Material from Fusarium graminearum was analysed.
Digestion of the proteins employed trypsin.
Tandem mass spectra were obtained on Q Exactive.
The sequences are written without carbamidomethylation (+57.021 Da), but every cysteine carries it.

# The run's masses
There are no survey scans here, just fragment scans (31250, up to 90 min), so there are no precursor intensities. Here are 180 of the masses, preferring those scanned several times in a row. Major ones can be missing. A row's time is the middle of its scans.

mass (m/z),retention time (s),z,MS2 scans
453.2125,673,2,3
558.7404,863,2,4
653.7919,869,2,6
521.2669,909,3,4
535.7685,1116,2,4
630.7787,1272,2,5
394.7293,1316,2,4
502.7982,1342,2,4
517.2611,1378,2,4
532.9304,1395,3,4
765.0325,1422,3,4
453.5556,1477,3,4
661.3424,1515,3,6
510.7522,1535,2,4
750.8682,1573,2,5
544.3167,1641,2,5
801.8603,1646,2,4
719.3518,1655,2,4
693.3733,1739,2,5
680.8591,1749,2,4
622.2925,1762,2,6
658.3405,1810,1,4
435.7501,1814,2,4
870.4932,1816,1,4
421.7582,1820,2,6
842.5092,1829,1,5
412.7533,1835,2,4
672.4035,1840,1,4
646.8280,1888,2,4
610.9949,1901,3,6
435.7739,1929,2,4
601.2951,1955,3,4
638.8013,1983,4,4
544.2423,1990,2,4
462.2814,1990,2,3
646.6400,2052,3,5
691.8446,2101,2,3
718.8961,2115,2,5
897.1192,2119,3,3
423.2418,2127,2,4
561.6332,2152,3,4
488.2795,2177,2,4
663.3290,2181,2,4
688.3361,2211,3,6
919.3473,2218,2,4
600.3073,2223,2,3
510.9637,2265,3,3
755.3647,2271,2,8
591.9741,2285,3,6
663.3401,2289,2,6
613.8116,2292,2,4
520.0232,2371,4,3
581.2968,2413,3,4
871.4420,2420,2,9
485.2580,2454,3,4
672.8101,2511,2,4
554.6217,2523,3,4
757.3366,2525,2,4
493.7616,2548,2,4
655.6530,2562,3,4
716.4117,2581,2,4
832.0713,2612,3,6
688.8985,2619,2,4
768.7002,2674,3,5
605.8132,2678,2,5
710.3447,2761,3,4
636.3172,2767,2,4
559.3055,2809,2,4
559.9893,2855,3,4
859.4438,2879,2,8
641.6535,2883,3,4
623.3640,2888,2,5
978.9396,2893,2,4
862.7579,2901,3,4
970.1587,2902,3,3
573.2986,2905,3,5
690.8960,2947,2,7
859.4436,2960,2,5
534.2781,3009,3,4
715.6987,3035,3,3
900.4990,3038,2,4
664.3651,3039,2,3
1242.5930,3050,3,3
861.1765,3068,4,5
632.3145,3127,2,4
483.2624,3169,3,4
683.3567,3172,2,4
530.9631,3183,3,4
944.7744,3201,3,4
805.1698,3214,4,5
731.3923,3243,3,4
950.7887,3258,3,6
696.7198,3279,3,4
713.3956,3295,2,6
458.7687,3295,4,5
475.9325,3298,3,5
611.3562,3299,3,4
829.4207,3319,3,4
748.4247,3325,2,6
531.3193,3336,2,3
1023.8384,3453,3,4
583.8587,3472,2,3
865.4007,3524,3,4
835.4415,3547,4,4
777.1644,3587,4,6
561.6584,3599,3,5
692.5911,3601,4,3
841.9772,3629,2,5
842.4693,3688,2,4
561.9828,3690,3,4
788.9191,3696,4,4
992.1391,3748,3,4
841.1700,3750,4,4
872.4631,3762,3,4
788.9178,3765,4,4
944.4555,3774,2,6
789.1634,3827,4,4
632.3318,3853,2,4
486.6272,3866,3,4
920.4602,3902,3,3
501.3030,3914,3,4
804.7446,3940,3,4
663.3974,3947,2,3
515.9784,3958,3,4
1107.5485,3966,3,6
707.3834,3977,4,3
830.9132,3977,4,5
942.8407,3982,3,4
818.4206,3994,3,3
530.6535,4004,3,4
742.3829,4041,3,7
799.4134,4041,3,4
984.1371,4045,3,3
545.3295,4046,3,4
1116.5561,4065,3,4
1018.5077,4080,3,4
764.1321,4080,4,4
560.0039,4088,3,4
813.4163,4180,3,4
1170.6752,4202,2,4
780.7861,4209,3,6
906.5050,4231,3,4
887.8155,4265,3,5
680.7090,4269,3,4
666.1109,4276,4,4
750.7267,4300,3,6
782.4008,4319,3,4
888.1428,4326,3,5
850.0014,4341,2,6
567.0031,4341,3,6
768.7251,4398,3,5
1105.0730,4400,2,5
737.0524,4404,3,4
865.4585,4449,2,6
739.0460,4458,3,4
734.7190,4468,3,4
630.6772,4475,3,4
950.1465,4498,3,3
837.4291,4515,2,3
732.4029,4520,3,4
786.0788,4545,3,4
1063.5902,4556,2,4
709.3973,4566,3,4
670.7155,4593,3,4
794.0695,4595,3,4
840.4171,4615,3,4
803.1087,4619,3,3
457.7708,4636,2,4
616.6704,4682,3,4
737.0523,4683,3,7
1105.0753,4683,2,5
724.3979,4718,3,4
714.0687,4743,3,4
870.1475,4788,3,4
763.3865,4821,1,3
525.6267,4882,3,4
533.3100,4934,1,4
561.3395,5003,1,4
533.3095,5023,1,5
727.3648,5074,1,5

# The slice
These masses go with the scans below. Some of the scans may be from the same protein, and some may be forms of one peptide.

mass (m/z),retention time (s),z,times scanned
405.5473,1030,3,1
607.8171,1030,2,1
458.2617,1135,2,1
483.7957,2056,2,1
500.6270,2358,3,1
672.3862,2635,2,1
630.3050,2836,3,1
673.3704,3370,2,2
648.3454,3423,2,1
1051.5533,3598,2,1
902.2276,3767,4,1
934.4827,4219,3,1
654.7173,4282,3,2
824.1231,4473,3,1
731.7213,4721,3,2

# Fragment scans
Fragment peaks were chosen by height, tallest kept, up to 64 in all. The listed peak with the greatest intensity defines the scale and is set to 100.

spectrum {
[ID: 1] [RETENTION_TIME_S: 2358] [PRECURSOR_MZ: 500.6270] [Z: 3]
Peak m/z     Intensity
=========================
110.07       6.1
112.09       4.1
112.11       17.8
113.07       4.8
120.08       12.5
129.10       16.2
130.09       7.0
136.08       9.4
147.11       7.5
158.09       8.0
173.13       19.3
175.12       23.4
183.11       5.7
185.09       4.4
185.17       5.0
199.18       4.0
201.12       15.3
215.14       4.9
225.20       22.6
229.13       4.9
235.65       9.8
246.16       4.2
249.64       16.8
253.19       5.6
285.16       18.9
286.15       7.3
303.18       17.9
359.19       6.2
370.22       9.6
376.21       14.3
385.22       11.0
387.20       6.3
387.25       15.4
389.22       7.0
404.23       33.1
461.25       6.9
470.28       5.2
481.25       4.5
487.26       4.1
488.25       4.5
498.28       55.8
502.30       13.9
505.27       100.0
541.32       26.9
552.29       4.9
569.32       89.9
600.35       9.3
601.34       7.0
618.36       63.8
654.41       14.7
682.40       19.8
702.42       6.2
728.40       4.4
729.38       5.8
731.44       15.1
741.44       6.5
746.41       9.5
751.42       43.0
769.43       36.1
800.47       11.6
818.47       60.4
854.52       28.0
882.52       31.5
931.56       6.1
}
Proposed sequence: RVNQAISLLTTGAR
Reliability: very strong, 99%
Close rivals: none found
Source protein: Small ribosomal subunit protein uS7 domain-containing protein (FUG_LOCUS355981, A0A2H3FUX6, Gibberella zeae)
Fragment ions: {"immonium R-NH3": 112.09, "y1-NH3+": 158.09, "int. IS-CO": 173.13, "y1+": 175.12, "int. IS-H2O": 183.11, "int. IS": 201.12, "int. LT": 215.14, "y2-NH3+": 229.13, "y2+": 246.16, "b4++": 249.64, "b5++": 285.16, "y3-NH3+": 286.15, "y3+": 303.18, "b3+": 370.22, "b7-H2O++": 376.21, "b7++": 385.22, "y4-NH3+": 387.20, "y4+": 404.23, "a4+": 470.28, "b4-NH3+": 481.25, "y5-H2O+": 487.26, "y5-NH3+": 488.25, "b4+": 498.28, "y5+": 505.27, "a5+": 541.32, "b5-NH3+": 552.29, "b5+": 569.32, "y6-H2O+": 600.35, "y6+": 618.36, "a6+": 654.41, "b6+": 682.40, "y7+": 731.44, "a7+": 741.44, "b7-H2O+": 751.42, "b7+": 769.43, "y8-H2O+": 800.47, "y8+": 818.47, "a8+": 854.52, "b8+": 882.52, "y9+": 931.56}

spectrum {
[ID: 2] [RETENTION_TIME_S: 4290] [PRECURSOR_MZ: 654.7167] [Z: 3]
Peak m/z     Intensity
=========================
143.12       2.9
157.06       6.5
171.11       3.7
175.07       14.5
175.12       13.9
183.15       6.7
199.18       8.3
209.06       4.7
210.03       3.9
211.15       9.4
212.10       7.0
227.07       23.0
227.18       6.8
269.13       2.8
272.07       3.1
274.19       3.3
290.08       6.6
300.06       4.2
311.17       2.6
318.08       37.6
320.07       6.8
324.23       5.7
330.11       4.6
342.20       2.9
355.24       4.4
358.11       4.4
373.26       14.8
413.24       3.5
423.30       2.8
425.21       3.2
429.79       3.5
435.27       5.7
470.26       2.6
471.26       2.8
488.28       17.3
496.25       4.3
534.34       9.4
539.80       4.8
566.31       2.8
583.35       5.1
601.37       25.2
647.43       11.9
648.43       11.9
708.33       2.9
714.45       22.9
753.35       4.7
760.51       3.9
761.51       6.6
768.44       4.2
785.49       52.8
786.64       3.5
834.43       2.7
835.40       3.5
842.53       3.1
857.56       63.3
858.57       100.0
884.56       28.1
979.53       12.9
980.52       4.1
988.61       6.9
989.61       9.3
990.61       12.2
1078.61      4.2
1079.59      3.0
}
Proposed sequence: no peptide assigned

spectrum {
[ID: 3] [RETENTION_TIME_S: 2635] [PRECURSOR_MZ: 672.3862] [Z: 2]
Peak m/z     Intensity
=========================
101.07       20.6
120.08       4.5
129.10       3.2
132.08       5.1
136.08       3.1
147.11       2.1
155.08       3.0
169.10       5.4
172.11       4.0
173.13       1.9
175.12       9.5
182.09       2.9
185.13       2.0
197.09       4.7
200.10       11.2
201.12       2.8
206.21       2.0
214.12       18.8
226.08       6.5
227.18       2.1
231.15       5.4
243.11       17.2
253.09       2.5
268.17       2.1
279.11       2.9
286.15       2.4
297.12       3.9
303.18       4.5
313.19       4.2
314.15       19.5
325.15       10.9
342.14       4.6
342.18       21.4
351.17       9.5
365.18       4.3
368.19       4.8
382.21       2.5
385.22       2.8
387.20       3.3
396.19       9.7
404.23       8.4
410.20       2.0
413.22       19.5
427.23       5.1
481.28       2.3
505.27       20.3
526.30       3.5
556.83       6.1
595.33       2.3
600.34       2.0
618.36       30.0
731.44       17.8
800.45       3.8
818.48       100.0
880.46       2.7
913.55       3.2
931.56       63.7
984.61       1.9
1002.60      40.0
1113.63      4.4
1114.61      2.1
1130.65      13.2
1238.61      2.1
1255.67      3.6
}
Relative to scan 1, the neutral mass is about 156.10 Da lighter. The peaks in common include scan 1's y1+, y3+, y4+, y5+, y6+, y7+, y8+ and y9+. Shifted by that mass: that scan's b3+ to 214.12 (b2+ here), b4+ to 342.18 (b3+ here), b5+ to 413.22 (b4+ here), b6+ to 526.30 (b5+ here).
Proposed sequence: VNQAISLLTTGAR
Reliability: very strong, 99%
Close rivals: none found
Source protein: Small ribosomal subunit protein uS7 domain-containing protein (FUG_LOCUS355981, A0A2H3FUX6, Gibberella zeae)
Fragment ions: {"immonium Q": 101.07, "int. QA-CO": 172.11, "int. IS-CO": 173.13, "y1+": 175.12, "int. AI": 185.13, "b2-NH3+": 197.09, "int. QA": 200.10, "int. IS": 201.12, "b2+": 214.12, "int. LL": 227.18, "int. NQ": 243.11, "y3-NH3+": 286.15, "y3+": 303.18, "int. QAI": 313.19, "int. NQA": 314.15, "b3-NH3+": 325.15, "b3+": 342.18, "a4+": 385.22, "y4-NH3+": 387.20, "b4-NH3+": 396.19, "y4+": 404.23, "b4+": 413.22, "int. NQAI": 427.23, "y5+": 505.27, "b5+": 526.30, "y11-H2O++": 556.83, "y6-H2O+": 600.34, "y6+": 618.36, "y7+": 731.44, "y8+": 818.48, "y9-H2O+": 913.55, "y9+": 931.56, "y10+": 1002.60, "y11-NH3+": 1113.63, "y11+": 1130.65}

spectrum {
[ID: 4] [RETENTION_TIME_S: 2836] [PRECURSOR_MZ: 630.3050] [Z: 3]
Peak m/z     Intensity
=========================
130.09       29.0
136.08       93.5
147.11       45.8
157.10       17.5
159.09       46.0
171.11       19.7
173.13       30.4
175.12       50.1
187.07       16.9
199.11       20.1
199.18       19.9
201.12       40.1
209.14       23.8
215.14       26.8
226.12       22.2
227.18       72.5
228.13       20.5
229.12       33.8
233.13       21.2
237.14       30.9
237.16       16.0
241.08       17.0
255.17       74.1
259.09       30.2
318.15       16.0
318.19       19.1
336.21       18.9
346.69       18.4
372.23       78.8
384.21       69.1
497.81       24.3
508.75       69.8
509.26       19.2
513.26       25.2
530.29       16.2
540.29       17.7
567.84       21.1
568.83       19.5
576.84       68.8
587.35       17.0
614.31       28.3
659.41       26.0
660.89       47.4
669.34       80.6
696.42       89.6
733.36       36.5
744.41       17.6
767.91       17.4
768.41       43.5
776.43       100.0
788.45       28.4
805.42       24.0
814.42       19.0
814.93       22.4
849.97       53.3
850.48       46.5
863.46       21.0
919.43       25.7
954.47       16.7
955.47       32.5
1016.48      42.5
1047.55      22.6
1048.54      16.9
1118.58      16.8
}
Proposed sequence: no reliable match

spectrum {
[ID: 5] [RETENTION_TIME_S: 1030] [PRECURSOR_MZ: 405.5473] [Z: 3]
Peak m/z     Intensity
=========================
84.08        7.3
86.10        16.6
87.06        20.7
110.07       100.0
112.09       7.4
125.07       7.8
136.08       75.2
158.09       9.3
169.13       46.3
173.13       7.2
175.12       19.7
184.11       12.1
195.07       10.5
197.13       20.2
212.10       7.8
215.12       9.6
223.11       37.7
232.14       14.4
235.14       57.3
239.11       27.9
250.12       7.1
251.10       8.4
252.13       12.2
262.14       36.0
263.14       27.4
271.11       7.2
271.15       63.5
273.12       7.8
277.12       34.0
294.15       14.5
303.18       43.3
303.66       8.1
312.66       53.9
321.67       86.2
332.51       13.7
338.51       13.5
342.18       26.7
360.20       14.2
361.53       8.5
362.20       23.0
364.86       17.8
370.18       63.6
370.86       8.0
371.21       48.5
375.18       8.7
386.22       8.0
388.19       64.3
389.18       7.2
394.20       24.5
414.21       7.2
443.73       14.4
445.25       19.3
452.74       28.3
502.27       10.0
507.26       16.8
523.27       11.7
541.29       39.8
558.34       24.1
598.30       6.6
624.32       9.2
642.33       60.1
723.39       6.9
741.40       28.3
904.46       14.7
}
Proposed sequence: NPVYVTHTAGR
Reliability: very strong, 99%
Close rivals: none found
Source protein: Small ribosomal subunit protein uS7 domain-containing protein (FUG_LOCUS355981, A0A2H3FUX6, Gibberella zeae)
Fragment ions: {"a1+": 87.06, "immonium H": 110.07, "immonium R-NH3": 112.09, "immonium Y": 136.08, "y1-NH3+": 158.09, "int. PV-CO": 169.13, "y1+": 175.12, "a2+": 184.11, "b2-NH3+": 195.07, "int. PV": 197.13, "b2+": 212.10, "y2-NH3+": 215.12, "y2+": 232.14, "int. VY-CO": 235.14, "int. TH": 239.11, "y5-H2O++": 262.14, "int. VY": 263.14, "y5++": 271.15, "b3-NH3+": 294.15, "y3+": 303.18, "y6-H2O++": 312.66, "y6++": 321.67, "int. PVY": 360.20, "y7-H2O++": 362.20, "y7++": 371.21, "y4-H2O+": 386.22, "y8-H2O++": 443.73, "y8++": 452.74, "y9++": 502.27, "y5-H2O+": 523.27, "y5+": 541.29, "y6-H2O+": 624.32, "y6+": 642.33, "y7-H2O+": 723.39, "y7+": 741.40, "y8+": 904.46}

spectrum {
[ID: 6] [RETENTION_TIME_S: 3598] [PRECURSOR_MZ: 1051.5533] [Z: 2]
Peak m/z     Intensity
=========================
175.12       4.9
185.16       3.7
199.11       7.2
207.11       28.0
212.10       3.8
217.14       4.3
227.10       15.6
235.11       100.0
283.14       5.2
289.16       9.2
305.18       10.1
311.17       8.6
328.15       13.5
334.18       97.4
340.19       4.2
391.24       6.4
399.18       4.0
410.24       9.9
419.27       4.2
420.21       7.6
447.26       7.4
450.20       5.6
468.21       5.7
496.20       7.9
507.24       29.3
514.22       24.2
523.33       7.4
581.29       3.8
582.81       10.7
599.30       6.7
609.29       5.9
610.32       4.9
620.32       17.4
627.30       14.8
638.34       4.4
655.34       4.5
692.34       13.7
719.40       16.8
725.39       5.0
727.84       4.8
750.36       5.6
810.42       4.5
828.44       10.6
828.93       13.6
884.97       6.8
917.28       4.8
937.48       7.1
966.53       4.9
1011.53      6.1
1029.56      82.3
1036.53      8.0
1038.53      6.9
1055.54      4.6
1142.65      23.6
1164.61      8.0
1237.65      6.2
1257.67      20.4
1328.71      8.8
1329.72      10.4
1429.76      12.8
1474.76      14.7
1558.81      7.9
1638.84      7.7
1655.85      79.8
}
Proposed sequence: SFVLPETADLPNVVISDTGK
Reliability: very strong, 99%
Close rivals: none found
Source protein: NmrA-like domain-containing protein (FUG_LOCUS402540, A0A2H3GQQ0, Gibberella zeae)
Fragment ions: {"int. PE-CO": 199.11, "a2+": 207.11, "int. PN": 212.10, "int. PE": 227.10, "b2+": 235.11, "y3+": 305.18, "int. PNV": 311.17, "int. PET": 328.15, "b3+": 334.18, "int. LPE": 340.19, "int. PNVV": 410.24, "a4+": 419.27, "y4+": 420.21, "b4+": 447.26, "y5+": 507.24, "int. PETAD": 514.22, "int. PNVVI": 523.33, "y6+": 620.32, "int. PETADL": 627.30, "y7+": 719.40, "y16++": 828.44, "y17++": 884.97, "y10+": 1029.56, "b10-H2O+": 1055.54, "y11+": 1142.65, "y12+": 1257.67, "y13+": 1328.71, "y13+ M+1": 1329.72, "y14+": 1429.76, "y15+": 1558.81, "y16-NH3+": 1638.84, "y16+": 1655.85}

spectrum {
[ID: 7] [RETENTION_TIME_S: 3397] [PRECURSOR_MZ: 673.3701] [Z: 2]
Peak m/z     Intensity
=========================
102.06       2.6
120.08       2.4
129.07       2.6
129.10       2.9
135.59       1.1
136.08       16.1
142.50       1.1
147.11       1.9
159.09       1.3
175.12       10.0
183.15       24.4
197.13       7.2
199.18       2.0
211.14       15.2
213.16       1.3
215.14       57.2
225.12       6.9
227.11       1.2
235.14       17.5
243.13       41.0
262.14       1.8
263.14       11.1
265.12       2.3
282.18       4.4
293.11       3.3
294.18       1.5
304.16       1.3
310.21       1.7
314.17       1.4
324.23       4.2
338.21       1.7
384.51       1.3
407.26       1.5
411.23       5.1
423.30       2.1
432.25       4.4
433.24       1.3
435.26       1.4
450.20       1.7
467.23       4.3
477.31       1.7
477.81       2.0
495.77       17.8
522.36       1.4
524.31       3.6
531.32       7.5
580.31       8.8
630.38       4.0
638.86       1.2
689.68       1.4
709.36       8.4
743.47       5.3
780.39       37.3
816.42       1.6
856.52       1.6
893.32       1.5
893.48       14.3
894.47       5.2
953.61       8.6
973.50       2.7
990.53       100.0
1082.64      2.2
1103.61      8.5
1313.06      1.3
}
Proposed sequence: EIIPLAELYER
Reliability: very strong, 99%
Close rivals: none found
Source protein: Nudix hydrolase domain-containing protein (FUG_LOCUS237149, A0A4E9DTV1, Gibberella zeae)
Fragment ions: {"a1+": 102.06, "immonium Y": 136.08, "y1+": 175.12, "int. IP-CO": 183.15, "int. IP": 211.14, "a2+": 215.14, "b2-H2O+": 225.12, "b2+": 243.13, "int. YE-CO": 265.12, "int. PLA": 282.18, "int. YE": 293.11, "y2+": 304.16, "int. LAE": 314.17, "int. IIP": 324.23, "b3-H2O+": 338.21, "int. PLAE": 411.23, "b4-H2O+": 435.26, "y3-NH3+": 450.20, "y3+": 467.23, "y8++": 495.77, "int. PLAEL": 524.31, "y4+": 580.31, "y5+": 709.36, "y6+": 780.39, "y7+": 893.48, "y8-NH3+": 973.50, "y8+": 990.53, "y9+": 1103.61}
Another precursor seems to contribute: VYEPLLVVGLDK/2 at m/z 672.89, with y1+ 147.11, y2+ 262.14, b2+ 263.14, y4+ 432.25, y5+ 531.32, y6+ 630.38, y7+ 743.47, y9+ 953.61, y10+ 1082.64

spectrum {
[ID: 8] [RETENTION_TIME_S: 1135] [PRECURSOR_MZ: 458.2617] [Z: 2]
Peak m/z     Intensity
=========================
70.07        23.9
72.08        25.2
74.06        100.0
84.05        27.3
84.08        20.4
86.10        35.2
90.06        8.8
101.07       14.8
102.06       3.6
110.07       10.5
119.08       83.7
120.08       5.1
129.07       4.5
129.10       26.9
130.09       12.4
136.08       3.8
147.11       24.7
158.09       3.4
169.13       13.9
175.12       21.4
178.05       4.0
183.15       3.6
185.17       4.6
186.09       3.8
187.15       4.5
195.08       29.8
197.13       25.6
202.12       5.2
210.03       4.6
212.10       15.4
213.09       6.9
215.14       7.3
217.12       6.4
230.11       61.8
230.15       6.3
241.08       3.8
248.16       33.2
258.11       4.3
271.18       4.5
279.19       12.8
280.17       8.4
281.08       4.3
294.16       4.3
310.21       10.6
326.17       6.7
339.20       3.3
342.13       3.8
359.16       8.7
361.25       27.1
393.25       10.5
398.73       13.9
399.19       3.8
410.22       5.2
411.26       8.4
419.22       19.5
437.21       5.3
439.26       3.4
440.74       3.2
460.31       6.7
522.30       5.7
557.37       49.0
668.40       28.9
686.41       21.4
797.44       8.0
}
Proposed sequence: TQEPVITK
Reliability: very strong, 99%
Close rivals: none found
Source protein: Nudix hydrolase domain-containing protein (FUG_LOCUS237149, A0A4E9DTV1, Gibberella zeae)
Fragment ions: {"immonium P": 70.07, "immonium V": 72.08, "a1+": 74.06, "immonium E-H2O": 84.05, "immonium K-NH3": 84.08, "immonium L/I": 86.10, "immonium Q": 101.07, "immonium E": 102.06, "y1-H2O+": 129.10, "y1-NH3+": 130.09, "y1+": 147.11, "int. PV-CO": 169.13, "int. IT-CO": 187.15, "int. PV": 197.13, "a2+": 202.12, "b2-H2O+": 212.10, "b2-NH3+": 213.09, "int. IT": 215.14, "b2+": 230.11, "y2-H2O+": 230.15, "y2+": 248.16, "int. QE": 258.11, "y5++": 279.19, "int. PVI": 310.21, "int. EPV": 326.17, "b3-NH3+": 342.13, "b3+": 359.16, "y3+": 361.25, "y7-H2O++": 398.73, "int. PVIT": 411.26, "int. EPVI": 439.26, "y4+": 460.31, "y5+": 557.37, "y6-H2O+": 668.40, "y6+": 686.41, "y7-NH3+": 797.44}

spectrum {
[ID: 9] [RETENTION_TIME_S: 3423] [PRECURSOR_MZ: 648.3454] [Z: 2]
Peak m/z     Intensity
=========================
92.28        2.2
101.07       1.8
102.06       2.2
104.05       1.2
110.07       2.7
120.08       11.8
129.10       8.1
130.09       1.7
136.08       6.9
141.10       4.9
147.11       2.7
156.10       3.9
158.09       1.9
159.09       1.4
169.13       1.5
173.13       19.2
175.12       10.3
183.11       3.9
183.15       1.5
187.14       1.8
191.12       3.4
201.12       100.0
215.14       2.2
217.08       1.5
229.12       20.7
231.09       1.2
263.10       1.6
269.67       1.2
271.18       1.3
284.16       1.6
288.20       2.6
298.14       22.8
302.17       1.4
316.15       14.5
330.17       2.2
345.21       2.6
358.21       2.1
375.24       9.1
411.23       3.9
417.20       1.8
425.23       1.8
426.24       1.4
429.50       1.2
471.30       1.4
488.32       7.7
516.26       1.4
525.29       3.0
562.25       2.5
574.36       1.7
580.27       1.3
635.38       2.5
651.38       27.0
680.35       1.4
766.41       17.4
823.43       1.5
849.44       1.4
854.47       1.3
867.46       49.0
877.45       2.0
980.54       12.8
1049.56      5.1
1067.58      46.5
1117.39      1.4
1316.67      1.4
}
Proposed sequence: DISLTDYISLR
Reliability: very strong, 99%
Close rivals: none found
Source protein: Small ribosomal subunit protein uS7 domain-containing protein (FUG_LOCUS355981, A0A2H3FUX6, Gibberella zeae)
Fragment ions: {"immonium Y": 136.08, "y1-NH3+": 158.09, "y1+": 175.12, "int. LT-CO": 187.14, "a2+": 201.12, "int. LT": 215.14, "int. TD": 217.08, "b2+": 229.12, "y2-NH3+": 271.18, "int. SLT-H2O": 284.16, "y2+": 288.20, "b3-H2O+": 298.14, "int. SLT": 302.17, "b3+": 316.15, "int. LTD": 330.17, "y3-NH3+": 358.21, "y3+": 375.24, "b4-H2O+": 411.23, "int. SLTD": 417.20, "y4-NH3+": 471.30, "y4+": 488.32, "y9-H2O++": 525.29, "y5+": 651.38, "y6+": 766.41, "y7-H2O+": 849.44, "y7+": 867.46, "y8+": 980.54, "y9-H2O+": 1049.56, "y9+": 1067.58}

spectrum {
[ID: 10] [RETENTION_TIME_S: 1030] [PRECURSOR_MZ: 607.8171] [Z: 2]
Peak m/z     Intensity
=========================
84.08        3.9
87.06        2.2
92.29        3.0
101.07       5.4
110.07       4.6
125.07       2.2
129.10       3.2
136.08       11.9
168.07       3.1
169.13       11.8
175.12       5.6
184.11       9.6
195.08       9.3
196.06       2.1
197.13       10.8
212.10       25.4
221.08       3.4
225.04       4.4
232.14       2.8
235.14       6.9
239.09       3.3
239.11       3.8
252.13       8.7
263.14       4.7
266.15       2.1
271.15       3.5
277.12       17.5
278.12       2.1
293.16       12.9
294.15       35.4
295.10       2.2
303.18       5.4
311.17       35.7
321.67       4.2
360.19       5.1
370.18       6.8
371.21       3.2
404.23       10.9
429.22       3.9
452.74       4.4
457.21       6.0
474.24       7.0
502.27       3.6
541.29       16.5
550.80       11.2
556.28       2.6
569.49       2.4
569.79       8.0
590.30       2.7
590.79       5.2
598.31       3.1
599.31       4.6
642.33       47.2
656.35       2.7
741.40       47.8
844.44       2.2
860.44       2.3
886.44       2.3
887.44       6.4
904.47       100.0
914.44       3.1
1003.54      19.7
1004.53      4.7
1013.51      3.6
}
The same neutral mass as scan 5, at another charge and at about the same time. Shared peaks include that scan's y5++, y6+, y6++, y7+, y7++, y8+, y8++ and y9++.
Proposed sequence: NPVYVTHTAGR
Reliability: very strong, 99%
Close rivals: none found
Source protein: Small ribosomal subunit protein uS7 domain-containing protein (FUG_LOCUS355981, A0A2H3FUX6, Gibberella zeae)
Fragment ions: {"a1+": 87.06, "immonium H": 110.07, "immonium Y": 136.08, "int. PV-CO": 169.13, "y1+": 175.12, "a2+": 184.11, "b2-NH3+": 195.08, "int. PV": 197.13, "b2+": 212.10, "y2+": 232.14, "int. VY-CO": 235.14, "int. TH": 239.11, "int. VY": 263.14, "y5++": 271.15, "b3-H2O+": 293.16, "b3-NH3+": 294.15, "y3+": 303.18, "b3+": 311.17, "y6++": 321.67, "int. PVY": 360.19, "y7++": 371.21, "y4+": 404.23, "y8++": 452.74, "b4-NH3+": 457.21, "b4+": 474.24, "y9++": 502.27, "y5+": 541.29, "y10++": 550.80, "b5-NH3+": 556.28, "precursor-NH3++": 599.31, "y6+": 642.33, "b6-H2O+": 656.35, "y7+": 741.40, "y8-NH3+": 887.44, "y8+": 904.47, "y9+": 1003.54}

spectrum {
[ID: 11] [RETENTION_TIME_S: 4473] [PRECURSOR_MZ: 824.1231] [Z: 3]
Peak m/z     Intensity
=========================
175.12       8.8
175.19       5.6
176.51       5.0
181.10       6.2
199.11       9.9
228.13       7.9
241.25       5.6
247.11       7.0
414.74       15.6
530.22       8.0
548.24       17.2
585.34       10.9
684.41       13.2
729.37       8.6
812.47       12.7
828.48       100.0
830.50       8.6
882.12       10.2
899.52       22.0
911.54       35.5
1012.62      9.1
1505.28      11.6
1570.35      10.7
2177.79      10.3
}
Proposed sequence: VPQFLVQVPTFSDLAPAMVGVVR
Reliability: strong, 90%
Close rivals: none found
Source protein: ATP-dependent RNA helicase (FUG_LOCUS145028, A0A4E9DR80, Gibberella zeae)
Fragment ions: {"y1+": 175.12, "int. PT-H2O": 181.10, "int. PT": 199.11, "int. VQ": 228.13, "y8++": 414.74, "int. PTFSD": 548.24, "b5+": 585.34, "b6+": 684.41, "b7+": 812.47, "y8+": 828.48, "y9+": 899.52, "b8+": 911.54}

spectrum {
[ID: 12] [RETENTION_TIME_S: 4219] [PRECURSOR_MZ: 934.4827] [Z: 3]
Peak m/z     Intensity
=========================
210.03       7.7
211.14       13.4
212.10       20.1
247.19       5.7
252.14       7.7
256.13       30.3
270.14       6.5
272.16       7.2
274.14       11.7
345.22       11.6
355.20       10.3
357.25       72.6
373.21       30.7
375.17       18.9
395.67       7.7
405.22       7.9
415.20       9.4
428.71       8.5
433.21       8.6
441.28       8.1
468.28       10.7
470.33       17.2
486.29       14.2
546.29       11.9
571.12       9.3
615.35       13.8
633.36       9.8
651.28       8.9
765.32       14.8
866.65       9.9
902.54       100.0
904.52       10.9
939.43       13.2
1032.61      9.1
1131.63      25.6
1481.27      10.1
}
Proposed sequence: TTAVLFPNYFENCLTQPATYLPIK
Reliability: strong, 90%
Close rivals: none found
Source protein: NmrA-like domain-containing protein (FUG_LOCUS402540, A0A2H3GQQ0, Gibberella zeae)
Fragment ions: {"int. LP": 211.14, "int. PN": 212.10, "int. PAT-H2O": 252.14, "b3-H2O+": 256.13, "int. PAT": 270.14, "int. TAV": 272.16, "b3+": 274.14, "a4+": 345.22, "b4-H2O+": 355.20, "y3+": 357.25, "b4+": 373.21, "int. PNY": 375.17, "int. PATY": 433.21, "b5-H2O+": 468.28, "y4+": 470.33, "b5+": 486.29, "int. PATYL": 546.29, "b6-H2O+": 615.35, "b6+": 633.36, "int. PNYFE": 651.28, "int. PNYFEN": 765.32, "y8+": 902.54, "y10+": 1131.63}

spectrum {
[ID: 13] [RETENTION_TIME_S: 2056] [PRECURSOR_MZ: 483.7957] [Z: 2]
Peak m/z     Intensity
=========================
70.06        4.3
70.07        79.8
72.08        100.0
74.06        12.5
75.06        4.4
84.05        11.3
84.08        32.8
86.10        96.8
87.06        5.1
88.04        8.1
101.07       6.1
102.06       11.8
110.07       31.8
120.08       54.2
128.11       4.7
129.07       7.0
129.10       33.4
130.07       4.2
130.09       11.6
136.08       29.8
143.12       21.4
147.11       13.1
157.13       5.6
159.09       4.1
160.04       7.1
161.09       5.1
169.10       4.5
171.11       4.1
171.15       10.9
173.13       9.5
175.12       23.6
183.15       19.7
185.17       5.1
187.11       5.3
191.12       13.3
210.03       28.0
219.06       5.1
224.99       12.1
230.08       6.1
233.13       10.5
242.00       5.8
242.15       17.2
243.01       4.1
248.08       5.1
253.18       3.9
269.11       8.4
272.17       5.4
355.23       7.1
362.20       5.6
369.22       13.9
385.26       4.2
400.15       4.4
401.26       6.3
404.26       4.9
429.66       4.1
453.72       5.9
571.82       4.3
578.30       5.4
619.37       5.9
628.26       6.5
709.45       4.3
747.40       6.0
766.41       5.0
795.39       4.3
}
Proposed sequence: not identified

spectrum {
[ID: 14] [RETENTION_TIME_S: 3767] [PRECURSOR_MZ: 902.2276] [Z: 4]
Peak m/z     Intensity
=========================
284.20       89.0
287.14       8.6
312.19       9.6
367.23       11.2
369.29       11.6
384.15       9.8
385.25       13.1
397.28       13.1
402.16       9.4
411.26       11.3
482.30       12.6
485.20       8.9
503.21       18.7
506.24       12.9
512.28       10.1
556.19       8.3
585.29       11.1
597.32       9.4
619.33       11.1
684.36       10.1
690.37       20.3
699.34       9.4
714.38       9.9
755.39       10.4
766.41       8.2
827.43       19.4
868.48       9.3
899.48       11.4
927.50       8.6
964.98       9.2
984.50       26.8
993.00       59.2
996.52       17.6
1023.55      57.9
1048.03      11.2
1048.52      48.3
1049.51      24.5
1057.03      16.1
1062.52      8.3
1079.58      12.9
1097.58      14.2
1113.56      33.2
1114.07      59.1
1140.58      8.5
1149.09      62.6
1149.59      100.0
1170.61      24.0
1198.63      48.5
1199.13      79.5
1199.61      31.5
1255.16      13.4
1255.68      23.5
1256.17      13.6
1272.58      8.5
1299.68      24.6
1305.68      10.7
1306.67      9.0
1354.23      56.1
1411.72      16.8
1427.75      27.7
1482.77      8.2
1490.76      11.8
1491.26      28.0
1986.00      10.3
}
Proposed sequence: unknown

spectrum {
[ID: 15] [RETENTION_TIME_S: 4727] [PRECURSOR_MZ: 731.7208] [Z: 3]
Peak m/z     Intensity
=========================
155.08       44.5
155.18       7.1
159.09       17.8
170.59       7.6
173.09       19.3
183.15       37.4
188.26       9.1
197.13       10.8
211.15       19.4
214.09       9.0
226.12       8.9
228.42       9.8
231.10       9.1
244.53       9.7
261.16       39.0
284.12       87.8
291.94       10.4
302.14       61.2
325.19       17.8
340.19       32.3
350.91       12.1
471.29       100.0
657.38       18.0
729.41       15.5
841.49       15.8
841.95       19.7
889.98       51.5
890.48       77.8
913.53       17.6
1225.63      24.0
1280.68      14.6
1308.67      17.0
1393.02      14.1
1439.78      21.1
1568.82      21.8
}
Proposed sequence: unknown

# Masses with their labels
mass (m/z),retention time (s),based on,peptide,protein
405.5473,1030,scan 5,NPVYVTHTAGR,Small ribosomal subunit protein uS7 domain-containing protein (A0A2H3FUX6)
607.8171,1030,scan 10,NPVYVTHTAGR,Small ribosomal subunit protein uS7 domain-containing protein (A0A2H3FUX6)
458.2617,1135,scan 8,TQEPVITK,Nudix hydrolase domain-containing protein (A0A4E9DTV1)
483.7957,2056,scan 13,unknown,-
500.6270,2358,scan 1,RVNQAISLLTTGAR,Small ribosomal subunit protein uS7 domain-containing protein (A0A2H3FUX6)
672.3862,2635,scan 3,VNQAISLLTTGAR,Small ribosomal subunit protein uS7 domain-containing protein (A0A2H3FUX6)
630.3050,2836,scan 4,unknown,-
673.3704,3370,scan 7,EIIPLAELYER,Nudix hydrolase domain-containing protein (A0A4E9DTV1)
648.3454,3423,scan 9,DISLTDYISLR,Small ribosomal subunit protein uS7 domain-containing protein (A0A2H3FUX6)
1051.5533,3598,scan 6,SFVLPETADLPNVVISDTGK,NmrA-like domain-containing protein (A0A2H3GQQ0)
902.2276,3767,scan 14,unknown,-
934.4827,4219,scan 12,TTAVLFPNYFENCLTQPATYLPIK,NmrA-like domain-containing protein (A0A2H3GQQ0)
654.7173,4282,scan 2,unknown,-
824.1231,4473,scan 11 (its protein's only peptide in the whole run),VPQFLVQVPTFSDLAPAMVGVVR,ATP-dependent RNA helicase (A0A4E9DR80) (rests on one peptide)
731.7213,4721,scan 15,unknown,-

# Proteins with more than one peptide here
- Scans 1, 3, 5, 9 and 10: 4 peptides of Small ribosomal subunit protein uS7 domain-containing protein (FUG_LOCUS355981, A0A2H3FUX6, Gibberella zeae). These scans cover residues 43-64 and 155-168 of its 213 residues.
- Scans 6 and 12: 2 peptides of NmrA-like domain-containing protein (FUG_LOCUS402540, A0A2H3GQQ0, Gibberella zeae). These scans cover residues 158-181 and 190-209 of its 325 residues.
- Scans 7 and 8: 2 peptides of Nudix hydrolase domain-containing protein (FUG_LOCUS237149, A0A4E9DTV1, Gibberella zeae). These scans cover residues 40-47 and 200-210 of its 329 residues.